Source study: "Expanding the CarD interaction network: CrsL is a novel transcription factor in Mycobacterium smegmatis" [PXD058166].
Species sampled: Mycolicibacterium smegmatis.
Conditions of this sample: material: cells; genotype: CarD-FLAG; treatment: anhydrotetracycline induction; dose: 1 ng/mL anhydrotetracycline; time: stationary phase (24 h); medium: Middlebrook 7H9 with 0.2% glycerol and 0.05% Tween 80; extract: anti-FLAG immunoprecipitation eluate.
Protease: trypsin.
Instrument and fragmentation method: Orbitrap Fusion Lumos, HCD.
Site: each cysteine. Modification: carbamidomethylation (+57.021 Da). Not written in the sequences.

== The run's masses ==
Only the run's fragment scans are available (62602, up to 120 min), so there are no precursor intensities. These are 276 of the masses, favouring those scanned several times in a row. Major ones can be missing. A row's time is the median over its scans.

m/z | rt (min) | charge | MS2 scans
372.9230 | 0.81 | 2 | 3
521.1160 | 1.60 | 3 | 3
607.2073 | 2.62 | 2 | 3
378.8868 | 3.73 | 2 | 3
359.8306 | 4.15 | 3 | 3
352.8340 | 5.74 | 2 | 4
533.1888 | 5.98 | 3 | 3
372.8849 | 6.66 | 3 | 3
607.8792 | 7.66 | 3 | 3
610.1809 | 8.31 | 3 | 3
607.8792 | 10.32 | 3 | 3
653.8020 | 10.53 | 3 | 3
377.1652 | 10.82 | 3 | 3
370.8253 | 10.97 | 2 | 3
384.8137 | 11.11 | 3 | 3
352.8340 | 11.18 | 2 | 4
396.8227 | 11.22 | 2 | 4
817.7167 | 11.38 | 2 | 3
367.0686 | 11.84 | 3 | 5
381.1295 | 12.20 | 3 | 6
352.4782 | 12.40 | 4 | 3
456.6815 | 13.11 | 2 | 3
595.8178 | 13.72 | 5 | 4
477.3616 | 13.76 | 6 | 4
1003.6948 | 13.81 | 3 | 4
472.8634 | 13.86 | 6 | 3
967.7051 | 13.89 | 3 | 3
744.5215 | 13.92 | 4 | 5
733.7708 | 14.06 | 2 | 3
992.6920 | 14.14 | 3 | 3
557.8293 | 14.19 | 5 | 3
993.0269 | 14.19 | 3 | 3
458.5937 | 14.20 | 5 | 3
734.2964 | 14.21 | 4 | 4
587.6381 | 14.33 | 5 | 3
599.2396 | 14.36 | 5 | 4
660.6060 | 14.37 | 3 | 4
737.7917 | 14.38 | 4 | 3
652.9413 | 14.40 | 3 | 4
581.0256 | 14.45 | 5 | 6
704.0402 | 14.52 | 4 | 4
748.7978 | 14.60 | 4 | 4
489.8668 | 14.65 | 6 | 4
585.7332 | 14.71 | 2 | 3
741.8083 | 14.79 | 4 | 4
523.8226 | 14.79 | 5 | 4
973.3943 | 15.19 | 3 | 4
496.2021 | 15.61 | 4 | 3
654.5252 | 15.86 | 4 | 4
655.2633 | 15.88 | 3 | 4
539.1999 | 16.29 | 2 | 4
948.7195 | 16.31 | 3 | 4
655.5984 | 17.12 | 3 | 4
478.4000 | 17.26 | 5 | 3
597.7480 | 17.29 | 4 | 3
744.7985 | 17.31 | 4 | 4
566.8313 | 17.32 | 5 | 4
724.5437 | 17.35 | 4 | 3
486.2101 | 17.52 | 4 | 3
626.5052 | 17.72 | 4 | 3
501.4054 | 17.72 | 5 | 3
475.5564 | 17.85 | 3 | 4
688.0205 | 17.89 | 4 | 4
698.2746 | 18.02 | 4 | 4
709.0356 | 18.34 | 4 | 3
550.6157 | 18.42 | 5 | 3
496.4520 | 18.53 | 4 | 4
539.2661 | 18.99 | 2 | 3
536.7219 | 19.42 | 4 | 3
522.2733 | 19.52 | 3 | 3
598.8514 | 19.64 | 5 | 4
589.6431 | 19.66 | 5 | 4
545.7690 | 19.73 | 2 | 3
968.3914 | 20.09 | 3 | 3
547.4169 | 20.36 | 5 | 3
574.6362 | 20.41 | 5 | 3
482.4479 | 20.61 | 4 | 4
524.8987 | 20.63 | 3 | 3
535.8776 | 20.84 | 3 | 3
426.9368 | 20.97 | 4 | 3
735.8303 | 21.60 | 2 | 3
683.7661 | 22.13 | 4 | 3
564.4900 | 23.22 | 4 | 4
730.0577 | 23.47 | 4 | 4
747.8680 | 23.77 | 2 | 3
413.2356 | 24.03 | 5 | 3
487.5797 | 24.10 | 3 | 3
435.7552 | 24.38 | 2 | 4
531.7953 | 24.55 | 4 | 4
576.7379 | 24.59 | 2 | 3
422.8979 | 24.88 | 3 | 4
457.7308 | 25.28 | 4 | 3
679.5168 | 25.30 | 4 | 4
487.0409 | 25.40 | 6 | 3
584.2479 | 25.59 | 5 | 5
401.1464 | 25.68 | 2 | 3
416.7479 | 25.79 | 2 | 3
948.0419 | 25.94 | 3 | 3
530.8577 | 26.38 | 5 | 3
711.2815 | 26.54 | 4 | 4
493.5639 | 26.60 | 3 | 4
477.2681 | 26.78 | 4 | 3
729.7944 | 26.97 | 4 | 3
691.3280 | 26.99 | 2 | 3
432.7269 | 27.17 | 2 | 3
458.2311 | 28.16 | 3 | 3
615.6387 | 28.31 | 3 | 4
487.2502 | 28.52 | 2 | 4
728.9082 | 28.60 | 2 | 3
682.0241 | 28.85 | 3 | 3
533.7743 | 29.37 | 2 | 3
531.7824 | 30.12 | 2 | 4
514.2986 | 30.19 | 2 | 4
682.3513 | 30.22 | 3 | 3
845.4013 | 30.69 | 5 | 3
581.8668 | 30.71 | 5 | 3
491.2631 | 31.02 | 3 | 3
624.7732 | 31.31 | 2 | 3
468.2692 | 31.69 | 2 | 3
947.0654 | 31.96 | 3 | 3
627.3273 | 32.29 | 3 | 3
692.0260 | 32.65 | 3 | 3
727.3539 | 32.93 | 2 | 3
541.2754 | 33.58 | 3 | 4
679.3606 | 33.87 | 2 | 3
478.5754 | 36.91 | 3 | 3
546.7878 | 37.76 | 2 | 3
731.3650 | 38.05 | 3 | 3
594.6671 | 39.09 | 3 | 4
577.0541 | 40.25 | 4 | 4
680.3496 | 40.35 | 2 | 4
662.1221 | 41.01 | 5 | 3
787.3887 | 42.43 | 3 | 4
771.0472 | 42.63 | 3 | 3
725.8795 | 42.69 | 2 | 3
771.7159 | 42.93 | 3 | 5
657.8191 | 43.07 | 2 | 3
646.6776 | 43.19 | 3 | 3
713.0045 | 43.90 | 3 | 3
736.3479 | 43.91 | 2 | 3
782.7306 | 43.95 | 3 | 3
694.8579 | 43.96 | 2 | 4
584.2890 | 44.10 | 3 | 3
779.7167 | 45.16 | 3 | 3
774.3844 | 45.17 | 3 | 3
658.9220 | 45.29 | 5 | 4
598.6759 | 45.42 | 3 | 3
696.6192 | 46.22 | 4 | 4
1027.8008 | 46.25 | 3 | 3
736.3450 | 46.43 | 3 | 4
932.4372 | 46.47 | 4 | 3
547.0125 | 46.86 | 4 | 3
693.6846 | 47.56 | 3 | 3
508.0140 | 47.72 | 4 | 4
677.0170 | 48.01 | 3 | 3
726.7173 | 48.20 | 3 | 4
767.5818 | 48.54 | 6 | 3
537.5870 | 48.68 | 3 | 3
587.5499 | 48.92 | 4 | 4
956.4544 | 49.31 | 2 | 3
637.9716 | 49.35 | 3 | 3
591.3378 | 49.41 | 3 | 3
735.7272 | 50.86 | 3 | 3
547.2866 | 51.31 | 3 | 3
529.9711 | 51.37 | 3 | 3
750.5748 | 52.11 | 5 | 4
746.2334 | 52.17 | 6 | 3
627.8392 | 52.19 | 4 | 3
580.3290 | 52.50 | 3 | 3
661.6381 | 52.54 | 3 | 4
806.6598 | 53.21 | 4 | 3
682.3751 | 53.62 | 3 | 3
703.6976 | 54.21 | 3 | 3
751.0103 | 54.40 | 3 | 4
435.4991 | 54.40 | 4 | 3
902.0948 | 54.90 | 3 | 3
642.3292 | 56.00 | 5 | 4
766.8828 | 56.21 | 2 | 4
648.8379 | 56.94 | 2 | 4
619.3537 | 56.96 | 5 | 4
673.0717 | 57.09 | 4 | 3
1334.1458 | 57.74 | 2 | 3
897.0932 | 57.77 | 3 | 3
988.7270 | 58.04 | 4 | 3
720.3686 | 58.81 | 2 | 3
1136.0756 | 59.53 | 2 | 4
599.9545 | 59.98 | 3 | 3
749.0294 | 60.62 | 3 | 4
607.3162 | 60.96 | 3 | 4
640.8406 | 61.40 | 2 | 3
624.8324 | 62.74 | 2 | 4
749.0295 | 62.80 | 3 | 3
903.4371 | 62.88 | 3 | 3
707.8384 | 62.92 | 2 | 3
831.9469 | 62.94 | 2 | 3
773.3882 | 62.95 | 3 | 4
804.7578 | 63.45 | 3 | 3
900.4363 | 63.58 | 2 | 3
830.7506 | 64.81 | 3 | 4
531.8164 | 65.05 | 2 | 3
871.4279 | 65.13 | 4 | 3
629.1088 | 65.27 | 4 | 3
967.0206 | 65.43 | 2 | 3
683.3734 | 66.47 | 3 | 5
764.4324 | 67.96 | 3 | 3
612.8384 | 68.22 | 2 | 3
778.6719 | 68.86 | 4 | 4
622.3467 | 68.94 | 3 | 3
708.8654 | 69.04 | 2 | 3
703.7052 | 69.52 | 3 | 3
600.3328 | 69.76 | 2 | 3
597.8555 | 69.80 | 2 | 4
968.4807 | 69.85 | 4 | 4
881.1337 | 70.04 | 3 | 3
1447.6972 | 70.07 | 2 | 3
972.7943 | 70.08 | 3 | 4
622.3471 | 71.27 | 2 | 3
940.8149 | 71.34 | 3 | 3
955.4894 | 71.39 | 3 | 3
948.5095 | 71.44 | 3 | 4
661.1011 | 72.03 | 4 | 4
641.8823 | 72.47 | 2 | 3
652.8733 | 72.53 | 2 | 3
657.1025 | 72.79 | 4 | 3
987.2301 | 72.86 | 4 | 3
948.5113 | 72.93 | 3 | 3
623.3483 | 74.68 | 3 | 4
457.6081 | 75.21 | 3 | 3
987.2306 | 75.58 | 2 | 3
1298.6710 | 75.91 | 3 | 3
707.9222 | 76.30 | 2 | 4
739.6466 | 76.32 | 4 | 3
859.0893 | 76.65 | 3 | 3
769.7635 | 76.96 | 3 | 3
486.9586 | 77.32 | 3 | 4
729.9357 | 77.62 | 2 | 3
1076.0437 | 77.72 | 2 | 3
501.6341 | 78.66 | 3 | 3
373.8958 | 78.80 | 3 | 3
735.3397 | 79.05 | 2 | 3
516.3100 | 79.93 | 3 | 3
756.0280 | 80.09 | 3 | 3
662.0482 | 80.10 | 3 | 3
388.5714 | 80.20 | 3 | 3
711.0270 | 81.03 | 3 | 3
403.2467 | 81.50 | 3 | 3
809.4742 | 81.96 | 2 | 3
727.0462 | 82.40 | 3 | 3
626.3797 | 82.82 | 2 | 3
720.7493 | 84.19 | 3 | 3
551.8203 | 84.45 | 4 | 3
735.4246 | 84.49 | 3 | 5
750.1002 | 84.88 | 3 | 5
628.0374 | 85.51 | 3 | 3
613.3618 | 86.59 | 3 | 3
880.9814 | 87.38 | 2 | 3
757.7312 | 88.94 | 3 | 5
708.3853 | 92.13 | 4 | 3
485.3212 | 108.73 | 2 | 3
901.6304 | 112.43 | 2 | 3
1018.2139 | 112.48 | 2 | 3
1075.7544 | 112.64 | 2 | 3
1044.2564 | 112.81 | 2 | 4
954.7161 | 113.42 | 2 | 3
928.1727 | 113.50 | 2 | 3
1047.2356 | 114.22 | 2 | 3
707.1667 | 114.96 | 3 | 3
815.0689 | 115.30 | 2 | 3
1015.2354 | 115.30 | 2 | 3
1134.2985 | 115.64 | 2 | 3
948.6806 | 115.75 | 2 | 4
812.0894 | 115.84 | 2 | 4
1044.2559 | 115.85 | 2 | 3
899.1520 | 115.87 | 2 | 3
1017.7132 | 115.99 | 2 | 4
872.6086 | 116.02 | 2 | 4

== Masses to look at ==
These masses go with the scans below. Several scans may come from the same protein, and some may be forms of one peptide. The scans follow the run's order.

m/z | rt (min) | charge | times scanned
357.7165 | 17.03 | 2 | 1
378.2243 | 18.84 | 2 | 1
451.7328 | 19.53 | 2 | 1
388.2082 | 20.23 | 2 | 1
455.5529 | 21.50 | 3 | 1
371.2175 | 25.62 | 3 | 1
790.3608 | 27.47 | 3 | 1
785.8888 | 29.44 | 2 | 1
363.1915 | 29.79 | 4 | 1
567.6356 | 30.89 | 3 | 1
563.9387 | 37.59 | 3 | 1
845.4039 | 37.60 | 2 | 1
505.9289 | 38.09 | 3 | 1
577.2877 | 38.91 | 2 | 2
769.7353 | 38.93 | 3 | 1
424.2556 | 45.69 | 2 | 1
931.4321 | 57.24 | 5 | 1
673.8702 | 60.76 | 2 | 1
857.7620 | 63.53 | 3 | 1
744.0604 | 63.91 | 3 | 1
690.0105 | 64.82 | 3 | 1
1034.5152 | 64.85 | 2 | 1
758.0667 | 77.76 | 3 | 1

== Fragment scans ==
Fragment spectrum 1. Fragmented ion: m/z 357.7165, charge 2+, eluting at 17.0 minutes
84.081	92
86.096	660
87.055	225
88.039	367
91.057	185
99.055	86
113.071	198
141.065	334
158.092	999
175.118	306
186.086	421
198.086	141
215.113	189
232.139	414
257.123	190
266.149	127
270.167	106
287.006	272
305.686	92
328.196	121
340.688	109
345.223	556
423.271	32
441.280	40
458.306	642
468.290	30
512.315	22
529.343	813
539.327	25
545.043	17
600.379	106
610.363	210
ID: NAALIGR (prob. 98%)
What each peak is:
86.10	imm L/I
87.06	a1
158.09	a2
175.12	y1
186.09	b2
215.11	y2-NH3
232.14	y2
257.12	b3
328.20	y3-NH3
345.22	y3
441.28	y4-NH3
458.31	y4
512.32	y5-NH3
529.34	y5
600.38	y6

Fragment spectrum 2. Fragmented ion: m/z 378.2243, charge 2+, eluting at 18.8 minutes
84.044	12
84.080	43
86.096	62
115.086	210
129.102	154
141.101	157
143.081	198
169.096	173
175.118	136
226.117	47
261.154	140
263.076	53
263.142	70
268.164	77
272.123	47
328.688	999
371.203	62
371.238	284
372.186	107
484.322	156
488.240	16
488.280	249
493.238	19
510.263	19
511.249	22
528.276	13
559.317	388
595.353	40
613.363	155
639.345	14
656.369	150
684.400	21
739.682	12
ID: AAELPVR (prob. 98%)
What each peak is:
84.04	imm E-H2O
86.10	imm L/I
115.09	a2
143.08	b2
175.12	y1
272.12	b3
371.24	y3
484.32	y4
595.35	y5-H2O
613.36	y5
684.40	y6

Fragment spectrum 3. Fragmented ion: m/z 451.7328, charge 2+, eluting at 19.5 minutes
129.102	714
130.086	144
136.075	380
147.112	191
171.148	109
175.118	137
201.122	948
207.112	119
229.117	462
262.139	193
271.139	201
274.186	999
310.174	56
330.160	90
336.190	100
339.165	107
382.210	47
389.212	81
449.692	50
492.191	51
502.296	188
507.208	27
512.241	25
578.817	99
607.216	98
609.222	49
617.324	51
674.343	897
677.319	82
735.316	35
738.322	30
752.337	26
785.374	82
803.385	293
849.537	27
ID: VEGDLDVR (prob. 99%)
What each peak is:
175.12	y1
201.12	a2
229.12	b2
274.19	y2
389.21	y3
502.30	y4
617.32	y5
674.34	y6
785.37	y7-H2O
803.39	y7

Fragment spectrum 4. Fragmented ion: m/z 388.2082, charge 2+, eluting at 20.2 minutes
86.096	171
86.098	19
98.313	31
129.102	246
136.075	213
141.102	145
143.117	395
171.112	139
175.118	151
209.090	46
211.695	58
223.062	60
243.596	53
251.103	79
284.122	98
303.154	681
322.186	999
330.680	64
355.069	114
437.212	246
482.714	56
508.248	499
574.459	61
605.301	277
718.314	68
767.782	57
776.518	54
ID: VAPADFR (prob. 90%)
What each peak is:
143.12	a2
171.11	b2
175.12	y1
284.12	int PAD
303.15	y5 2+
322.19	y2
437.21	y3
508.25	y4
605.30	y5

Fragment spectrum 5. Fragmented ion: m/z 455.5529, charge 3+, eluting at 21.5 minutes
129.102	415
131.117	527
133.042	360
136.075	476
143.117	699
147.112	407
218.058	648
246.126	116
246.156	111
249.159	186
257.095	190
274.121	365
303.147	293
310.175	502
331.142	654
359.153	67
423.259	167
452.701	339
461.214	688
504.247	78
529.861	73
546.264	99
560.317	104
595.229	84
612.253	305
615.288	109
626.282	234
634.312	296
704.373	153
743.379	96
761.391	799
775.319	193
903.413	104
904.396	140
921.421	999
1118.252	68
ID: ICGICGGSHLYK (prob. 99%)
What each peak is:
129.10	y1-H2O
133.04	imm C(cam)
136.08	imm Y
147.11	y1
218.06	int CG
246.13	a2
274.12	b2
303.15	a3
310.18	y2
331.14	b3
423.26	y3
452.70	y8-NH3 2+
461.21	y8 2+
546.26	y10 2+
560.32	y4
626.28	y11 2+
704.37	y6
743.38	y7-H2O
761.39	y7
903.41	y8-H2O
904.40	y8-NH3
921.42	y8

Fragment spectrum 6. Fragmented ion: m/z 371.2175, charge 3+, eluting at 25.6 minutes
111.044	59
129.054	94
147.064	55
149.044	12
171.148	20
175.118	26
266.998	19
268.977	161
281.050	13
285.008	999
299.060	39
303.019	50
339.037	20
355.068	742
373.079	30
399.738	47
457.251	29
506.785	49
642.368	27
ID: VVDRPAWIR (prob. 90%)
What each peak is:
171.15	a2
175.12	y1
399.74	y6 2+
457.25	y7 2+
506.79	y8 2+
642.37	y5

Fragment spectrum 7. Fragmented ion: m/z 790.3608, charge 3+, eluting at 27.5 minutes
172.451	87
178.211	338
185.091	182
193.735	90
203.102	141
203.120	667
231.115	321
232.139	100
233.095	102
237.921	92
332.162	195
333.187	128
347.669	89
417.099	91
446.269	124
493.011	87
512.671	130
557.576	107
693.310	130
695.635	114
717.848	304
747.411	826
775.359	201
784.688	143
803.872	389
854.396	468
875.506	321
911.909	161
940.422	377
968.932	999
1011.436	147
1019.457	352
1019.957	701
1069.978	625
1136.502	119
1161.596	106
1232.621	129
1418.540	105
ID: VMTTGGDTGDSDANGDKPGFITGR (prob. 99%)
What each peak is:
185.09	int TT-H2O
203.10	int TT
203.12	a2
231.12	b2
232.14	y2
233.10	int MT
332.16	b3
333.19	y3
446.27	y4
717.85	y14 2+
747.41	y7
775.36	y15 2+
784.69	p-NH3 3+
803.87	y16 2+
854.40	y17 2+
875.51	y8
911.91	y18 2+
940.42	y19 2+
968.93	y20 2+
1019.46	y21 2+
1019.96	y21 2+ iso1
1069.98	y22 2+
1161.60	y11

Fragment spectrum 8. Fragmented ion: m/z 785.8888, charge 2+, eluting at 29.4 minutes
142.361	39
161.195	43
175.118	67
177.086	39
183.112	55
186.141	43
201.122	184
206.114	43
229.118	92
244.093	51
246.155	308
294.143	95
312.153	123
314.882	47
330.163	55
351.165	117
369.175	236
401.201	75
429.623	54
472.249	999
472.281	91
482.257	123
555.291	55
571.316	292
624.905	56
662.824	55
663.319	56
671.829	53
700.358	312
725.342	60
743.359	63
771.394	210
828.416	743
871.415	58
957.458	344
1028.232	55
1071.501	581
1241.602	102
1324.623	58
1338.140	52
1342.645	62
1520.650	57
ID: EVTGLNEGAEVPEAR (prob. 99%)
What each peak is:
175.12	y1
201.12	a2
229.12	b2
244.09	int NE
246.16	y2
312.15	b3-H2O
330.16	b3
369.18	b4-H2O
472.25	y4
482.26	b5-H2O
571.32	y5
662.82	y13-H2O 2+
663.32	y13-NH3 2+
671.83	y13 2+
700.36	y6
725.34	b7-H2O
743.36	b7
771.39	y7
828.42	y8
871.42	b9
957.46	y9
1071.50	y10
1241.60	y12
1342.65	y13

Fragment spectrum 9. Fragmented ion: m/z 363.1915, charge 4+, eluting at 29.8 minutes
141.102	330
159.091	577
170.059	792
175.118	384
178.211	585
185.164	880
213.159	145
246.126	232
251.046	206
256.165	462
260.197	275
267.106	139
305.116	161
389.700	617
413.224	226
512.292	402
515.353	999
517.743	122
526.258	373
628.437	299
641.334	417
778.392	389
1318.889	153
ID: LWVCLHEVTHR (prob. 99%)
What each peak is:
159.09	imm W
175.12	y1
389.70	y6 2+
413.22	y3
512.29	y4
517.74	y8-NH3 2+
526.26	y8 2+
641.33	y5
778.39	y6

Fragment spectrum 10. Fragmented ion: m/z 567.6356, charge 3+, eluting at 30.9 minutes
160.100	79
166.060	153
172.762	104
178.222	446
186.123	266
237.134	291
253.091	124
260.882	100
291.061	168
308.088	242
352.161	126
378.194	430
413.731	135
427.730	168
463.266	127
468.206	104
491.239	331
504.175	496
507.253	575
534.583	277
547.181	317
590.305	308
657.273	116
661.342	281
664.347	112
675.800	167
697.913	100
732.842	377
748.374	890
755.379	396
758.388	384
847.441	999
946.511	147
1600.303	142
ID: GKAFVDHVVSAVGMQR (prob. 90%)
What each peak is:
186.12	b2
237.13	int HV
253.09	int DH
352.16	int VDH
378.19	b7 2+
427.73	b8 2+
491.24	y4
590.31	y5
661.34	y6
748.37	y7
755.38	b7
758.39	y14 2+
847.44	y8
946.51	y9

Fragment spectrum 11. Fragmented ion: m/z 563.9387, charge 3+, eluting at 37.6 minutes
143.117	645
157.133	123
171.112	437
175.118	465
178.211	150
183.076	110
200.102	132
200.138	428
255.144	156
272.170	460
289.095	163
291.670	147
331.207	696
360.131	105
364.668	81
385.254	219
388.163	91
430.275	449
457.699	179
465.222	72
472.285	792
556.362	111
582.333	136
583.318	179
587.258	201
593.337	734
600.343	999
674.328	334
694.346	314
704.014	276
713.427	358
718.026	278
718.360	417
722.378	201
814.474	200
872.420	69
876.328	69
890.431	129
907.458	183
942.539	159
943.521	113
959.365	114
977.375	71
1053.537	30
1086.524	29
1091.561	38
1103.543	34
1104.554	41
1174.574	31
ID: NICQACETLQSIPR (prob. 99%)
What each peak is:
175.12	y1
200.10	int QA
200.14	a2
255.14	y2-NH3
272.17	y2
289.10	int CQ
291.67	y5-H2O 2+
360.13	int CQA
385.25	y3
388.16	b3
472.29	y4
582.33	y5-H2O
583.32	y5-NH3
587.26	b5
600.34	y5
713.43	y6
814.47	y7
876.33	b7
943.52	y8
959.37	b8-H2O
977.38	b8
1086.52	y9-NH3
1103.54	y9
1104.55	y9 iso1
1174.57	y10

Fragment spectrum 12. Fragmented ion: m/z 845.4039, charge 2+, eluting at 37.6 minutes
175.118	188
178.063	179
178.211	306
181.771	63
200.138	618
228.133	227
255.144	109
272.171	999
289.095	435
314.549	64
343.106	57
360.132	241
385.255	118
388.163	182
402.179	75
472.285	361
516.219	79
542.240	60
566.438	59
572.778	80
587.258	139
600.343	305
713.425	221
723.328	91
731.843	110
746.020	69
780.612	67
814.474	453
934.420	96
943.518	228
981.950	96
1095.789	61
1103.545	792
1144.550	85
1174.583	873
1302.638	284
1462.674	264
Same neutral mass as scan 11, at another charge and at about the same time. The peaks in common include that scan's y3, y4, y5, y6, y7, y8, y9 and y10.
ID: NICQACETLQSIPR (prob. 99%)
What each peak is:
175.12	y1
200.14	a2
228.13	b2
255.14	y2-NH3
272.17	y2
289.10	int CQ
360.13	int CQA
385.26	y3
388.16	b3
402.18	int ICQ
472.29	y4
516.22	b4
587.26	b5
600.34	y5
713.43	y6
723.33	y12-NH3 2+
731.84	y12 2+
814.47	y7
943.52	y8
1103.55	y9
1174.58	y10
1302.64	y11
1462.67	y12

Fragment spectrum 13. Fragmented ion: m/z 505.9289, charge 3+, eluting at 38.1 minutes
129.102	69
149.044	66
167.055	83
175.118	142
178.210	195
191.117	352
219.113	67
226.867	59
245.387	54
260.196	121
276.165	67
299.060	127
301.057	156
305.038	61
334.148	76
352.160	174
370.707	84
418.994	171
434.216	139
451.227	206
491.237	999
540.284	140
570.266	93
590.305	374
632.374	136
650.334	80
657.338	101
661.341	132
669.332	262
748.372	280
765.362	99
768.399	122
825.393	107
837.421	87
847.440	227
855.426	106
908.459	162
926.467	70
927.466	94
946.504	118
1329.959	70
Compared with scan 10, the neutral mass is about 185.12 Da lighter. The peaks in common include that scan's y4, y5, y6, y7, y8 and y9. Moved by the same mass: scan 10's b7 to 570.27 (b5 here).
ID: AFVDHVVSAVGMQR (prob. 99%)
What each peak is:
175.12	y1
191.12	a2
219.11	b2
352.16	int VDH
434.22	y3
451.23	int VDHV
491.24	y4
570.27	b5
590.31	y5
661.34	y6
669.33	b6
748.37	y7
768.40	b7
837.42	b8-H2O
847.44	y8
855.43	b8
908.46	b9-H2O
926.47	b9
946.50	y9

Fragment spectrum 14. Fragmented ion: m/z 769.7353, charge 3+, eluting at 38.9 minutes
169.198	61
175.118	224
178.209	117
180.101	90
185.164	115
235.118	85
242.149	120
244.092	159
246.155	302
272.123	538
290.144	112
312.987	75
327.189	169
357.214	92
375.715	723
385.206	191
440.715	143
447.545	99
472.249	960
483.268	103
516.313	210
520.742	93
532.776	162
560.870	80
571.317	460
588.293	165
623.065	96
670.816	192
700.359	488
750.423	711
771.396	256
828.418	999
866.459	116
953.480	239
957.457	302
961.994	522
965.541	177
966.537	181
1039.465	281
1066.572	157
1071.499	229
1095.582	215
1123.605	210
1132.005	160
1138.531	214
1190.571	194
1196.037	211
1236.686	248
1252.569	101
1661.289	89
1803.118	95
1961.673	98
Compared with scan 8, the neutral mass is about 736.42 Da heavier. The peaks in common include scan 8's y2, y4, y5, y6, y7, y8, y9 and y10. Moved by the same mass: that scan's b2 to 965.54 (b9 here).
ID: AAELPVREVTGLNEGAEVPEAR (prob. 99%)
What each peak is:
175.12	y1
244.09	int NE
246.16	y2
272.12	b3
357.21	a4
385.21	b4
472.25	y4
483.27	b9 2+
571.32	y5
700.36	y6
771.40	y7
828.42	y8
953.48	y18-NH3 2+
957.46	y9
961.99	y18 2+
965.54	b9
966.54	b9 iso1
1071.50	y10
1123.61	b11
1236.69	b12
Likely also present: VITHEDGTEGVLSDGDHVEVGDQLM(ox)EGAADPHEVLR [z=5] - y4 516.31, y6 750.42, b10 1039.47, b11 1138.53

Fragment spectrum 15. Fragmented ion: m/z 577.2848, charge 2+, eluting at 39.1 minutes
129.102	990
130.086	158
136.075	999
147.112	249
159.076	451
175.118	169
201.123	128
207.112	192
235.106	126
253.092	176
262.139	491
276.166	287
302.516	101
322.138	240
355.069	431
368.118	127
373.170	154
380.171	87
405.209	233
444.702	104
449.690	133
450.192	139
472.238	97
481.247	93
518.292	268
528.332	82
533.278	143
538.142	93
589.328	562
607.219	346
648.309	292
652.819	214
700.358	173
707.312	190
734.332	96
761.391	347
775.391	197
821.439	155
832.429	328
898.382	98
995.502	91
ID: SAYALDTAWR (prob. 99%)
What each peak is:
136.08	imm Y
159.08	b2
175.12	y1
322.14	b3
533.28	y4
648.31	y5
761.39	y6
832.43	y7

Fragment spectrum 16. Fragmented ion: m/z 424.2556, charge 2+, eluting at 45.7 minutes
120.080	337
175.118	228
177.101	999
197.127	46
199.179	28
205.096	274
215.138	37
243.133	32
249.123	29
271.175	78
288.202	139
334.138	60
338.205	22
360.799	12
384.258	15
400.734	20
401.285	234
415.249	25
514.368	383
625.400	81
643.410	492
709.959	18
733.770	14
ID: GFEIILR (prob. 99%)
What each peak is:
120.08	imm F
175.12	y1
177.10	a2
205.10	b2
215.14	int EI-CO
243.13	int EI
271.18	y2-NH3
288.20	y2
334.14	b3
384.26	y3-NH3
401.29	y3
415.25	p-H2O 2+
514.37	y4
625.40	y5-H2O
643.41	y5

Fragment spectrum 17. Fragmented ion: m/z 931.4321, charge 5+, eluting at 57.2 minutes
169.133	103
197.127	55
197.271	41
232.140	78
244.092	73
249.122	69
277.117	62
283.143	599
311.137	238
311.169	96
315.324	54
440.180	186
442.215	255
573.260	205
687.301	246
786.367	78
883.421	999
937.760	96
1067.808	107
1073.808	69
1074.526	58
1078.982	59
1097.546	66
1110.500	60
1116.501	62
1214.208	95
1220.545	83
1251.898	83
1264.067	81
ID: YFEFDQANVTEDVTHSFYEGNRPLHPFEGETIPVNPEDGR (prob. 60%)
What each peak is:
169.13	int PV-CO
197.13	int PV
232.14	y2
244.09	int DQ
249.12	int FE-CO
277.12	int FE
283.14	a2
311.14	b2
311.17	int PVN
440.18	b3
442.22	y8 2+
573.26	y5
687.30	y6
786.37	y7
883.42	y8
1097.55	y10

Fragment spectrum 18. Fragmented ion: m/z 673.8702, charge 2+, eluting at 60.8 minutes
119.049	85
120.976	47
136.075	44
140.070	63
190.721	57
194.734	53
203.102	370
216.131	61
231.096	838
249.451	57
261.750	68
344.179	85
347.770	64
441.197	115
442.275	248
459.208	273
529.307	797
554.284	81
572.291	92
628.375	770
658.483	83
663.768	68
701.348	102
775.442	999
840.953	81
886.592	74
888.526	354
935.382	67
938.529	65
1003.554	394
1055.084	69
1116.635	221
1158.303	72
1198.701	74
ID: TELDLFVSPLGR (prob. 99%)
What each peak is:
203.10	a2
231.10	b2
344.18	b3
441.20	b4-H2O
442.28	y4
459.21	b4
529.31	y5
554.28	b5-H2O
572.29	b5
628.38	y6
701.35	b6-H2O
775.44	y7
888.53	y8
1003.55	y9
1116.64	y10

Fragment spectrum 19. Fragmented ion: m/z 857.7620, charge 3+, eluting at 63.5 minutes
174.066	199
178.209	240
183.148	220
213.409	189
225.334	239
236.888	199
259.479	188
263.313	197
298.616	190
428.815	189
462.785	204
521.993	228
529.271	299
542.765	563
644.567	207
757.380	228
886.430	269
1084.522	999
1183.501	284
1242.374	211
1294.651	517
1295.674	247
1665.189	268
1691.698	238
ID: FNTVWTNAETLPLPTEIDEPQR (prob. 60%)
What each peak is:
529.27	y4
542.77	y9 2+
757.38	y6
886.43	y7
1084.52	y9
1294.65	y11

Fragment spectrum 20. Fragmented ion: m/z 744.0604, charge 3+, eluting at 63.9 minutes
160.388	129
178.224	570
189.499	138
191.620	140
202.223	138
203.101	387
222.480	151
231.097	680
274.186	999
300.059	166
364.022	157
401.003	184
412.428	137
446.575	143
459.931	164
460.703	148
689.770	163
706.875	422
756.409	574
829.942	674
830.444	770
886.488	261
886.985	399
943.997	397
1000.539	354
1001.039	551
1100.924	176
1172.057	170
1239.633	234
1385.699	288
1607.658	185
ID: TELDLFVSPLGRVEGDLDVR (prob. 90%)
What each peak is:
203.10	a2
231.10	b2
274.19	y2
706.88	y13 2+
756.41	y14 2+
829.94	y15 2+
830.44	y15 2+ iso1
886.49	y16 2+
886.99	y16 2+ iso1
944.00	y17 2+
1000.54	y18 2+
1001.04	y18 2+ iso1

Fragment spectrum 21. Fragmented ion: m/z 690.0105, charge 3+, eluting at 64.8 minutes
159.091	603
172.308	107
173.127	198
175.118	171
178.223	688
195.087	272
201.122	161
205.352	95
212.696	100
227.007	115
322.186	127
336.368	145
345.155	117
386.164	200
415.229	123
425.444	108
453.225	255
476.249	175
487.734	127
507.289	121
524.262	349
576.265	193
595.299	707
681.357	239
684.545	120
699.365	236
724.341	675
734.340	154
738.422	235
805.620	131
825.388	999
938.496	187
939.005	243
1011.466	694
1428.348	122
ID: VTINDGVVTSAWTEAAMFR (prob. 99%)
What each peak is:
159.09	imm W
173.13	a2
175.12	y1
201.12	b2
322.19	y2
345.16	int SAW
386.16	int NDGV
453.23	y3
524.26	y4
576.27	y10-H2O 2+
595.30	y5
681.36	b7-H2O
699.37	b7
724.34	y6
825.39	y7
1011.47	y8

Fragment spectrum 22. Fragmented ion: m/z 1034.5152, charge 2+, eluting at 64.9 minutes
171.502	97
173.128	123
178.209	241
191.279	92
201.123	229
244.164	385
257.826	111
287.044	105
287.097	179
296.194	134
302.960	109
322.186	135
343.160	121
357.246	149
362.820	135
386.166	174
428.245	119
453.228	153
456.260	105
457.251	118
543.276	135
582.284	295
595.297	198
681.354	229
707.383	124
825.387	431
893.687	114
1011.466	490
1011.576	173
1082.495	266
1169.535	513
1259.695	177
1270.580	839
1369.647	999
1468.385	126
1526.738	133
Same neutral mass as scan 21, in a different charge state and at about the same time. The peaks in common include that scan's b2, y2, y3, y5, y7 and y8.
ID: VTINDGVVTSAWTEAAMFR (prob. 99%)
What each peak is:
173.13	a2
201.12	b2
287.10	int NDG
296.19	b3-H2O
322.19	y2
343.16	int IND
386.17	int NDGV
428.25	b4
453.23	y3
543.28	b5
582.28	b6-H2O
595.30	y5
681.35	b7-H2O
825.39	y7
1011.47	y8
1082.50	y9
1169.54	y10
1270.58	y11
1369.65	y12
1526.74	b15-H2O

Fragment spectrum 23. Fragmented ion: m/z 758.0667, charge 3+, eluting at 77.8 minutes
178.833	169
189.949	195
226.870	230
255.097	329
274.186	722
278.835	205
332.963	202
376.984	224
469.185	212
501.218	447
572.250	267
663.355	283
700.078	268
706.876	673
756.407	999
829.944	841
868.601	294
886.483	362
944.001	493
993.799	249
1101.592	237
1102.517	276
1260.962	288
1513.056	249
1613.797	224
Relative to scan 20, the neutral mass is about 42.02 Da heavier. Shared peaks include scan 20's y2, y13 2+, y14 2+, y15 2+, y16 2+ and y17 2+.
ID: (ac)-TELDLFVSPLGRVEGDLDVR (prob. 90%)
What each peak is:
255.10	b2-H2O
274.19	y2
501.22	b4
663.36	y12 2+
706.88	y13 2+
756.41	y14 2+
829.94	y15 2+
886.48	y16 2+
944.00	y17 2+

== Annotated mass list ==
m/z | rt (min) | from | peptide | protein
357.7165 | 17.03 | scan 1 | NAALIGR | hybC
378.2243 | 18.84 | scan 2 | AAELPVR | Hydrolase (A0R595)
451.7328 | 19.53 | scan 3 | VEGDLDVR | hybC
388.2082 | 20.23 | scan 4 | VAPADFR | Hydrolase (A0R595)
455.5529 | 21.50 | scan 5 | ICGICGGSHLYK | hybC
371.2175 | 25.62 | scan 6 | VVDRPAWIR | Hydrolase (A0R595)
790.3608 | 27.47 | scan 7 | VMTTGGDTGDSDANGDKPGFITGR | Hydrolase (A0R595)
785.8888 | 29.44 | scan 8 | EVTGLNEGAEVPEAR | Hydrolase (A0R595)
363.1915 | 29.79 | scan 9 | LWVCLHEVTHR | Hydrolase (A0R595)
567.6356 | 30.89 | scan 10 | GKAFVDHVVSAVGMQR | Hydrolase (A0R595)
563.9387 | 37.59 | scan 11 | NICQACETLQSIPR | hybC
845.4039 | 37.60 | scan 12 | NICQACETLQSIPR | hybC
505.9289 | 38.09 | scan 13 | AFVDHVVSAVGMQR | Hydrolase (A0R595)
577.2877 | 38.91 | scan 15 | SAYALDTAWR | hybC
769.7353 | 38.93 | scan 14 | AAELPVREVTGLNEGAEVPEAR | Hydrolase (A0R595)
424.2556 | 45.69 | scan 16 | GFEIILR | hybC
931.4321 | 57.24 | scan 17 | YFEFDQANVTEDVTHSFYEGNRPLHPFEGETIPVNPEDGR (uncertain) | hybC, if the peptide is right
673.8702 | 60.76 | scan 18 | TELDLFVSPLGR | hybC
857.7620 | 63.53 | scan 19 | FNTVWTNAETLPLPTEIDEPQR (uncertain) | Hydrolase (A0R595), if the peptide is right
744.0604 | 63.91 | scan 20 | TELDLFVSPLGRVEGDLDVR | hybC
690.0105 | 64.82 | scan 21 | VTINDGVVTSAWTEAAMFR | hybC
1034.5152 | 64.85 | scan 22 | VTINDGVVTSAWTEAAMFR | hybC
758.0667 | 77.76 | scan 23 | (ac)-TELDLFVSPLGRVEGDLDVR | hybC

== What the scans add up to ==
- Scans 1, 3, 5, 11, 12, 15, 16, 18, 20, 21, 22 and 23: 9 peptides of Hydrogenase-2, large subunit (hybC, A0QUM7). These scans cover residues 2-47, 61-82, 94-107 and 278-284 of its 535 residues. Scan 17 may belong here too.
- Scans 2, 4, 6, 7, 8, 9, 10, 13 and 14: 9 peptides of Hydrolase (MSMEG_6112, A0R595). These scans cover residues 49-79, 87-110, 157-174 and 314-329 of its 357 residues. Scan 19 may belong here too.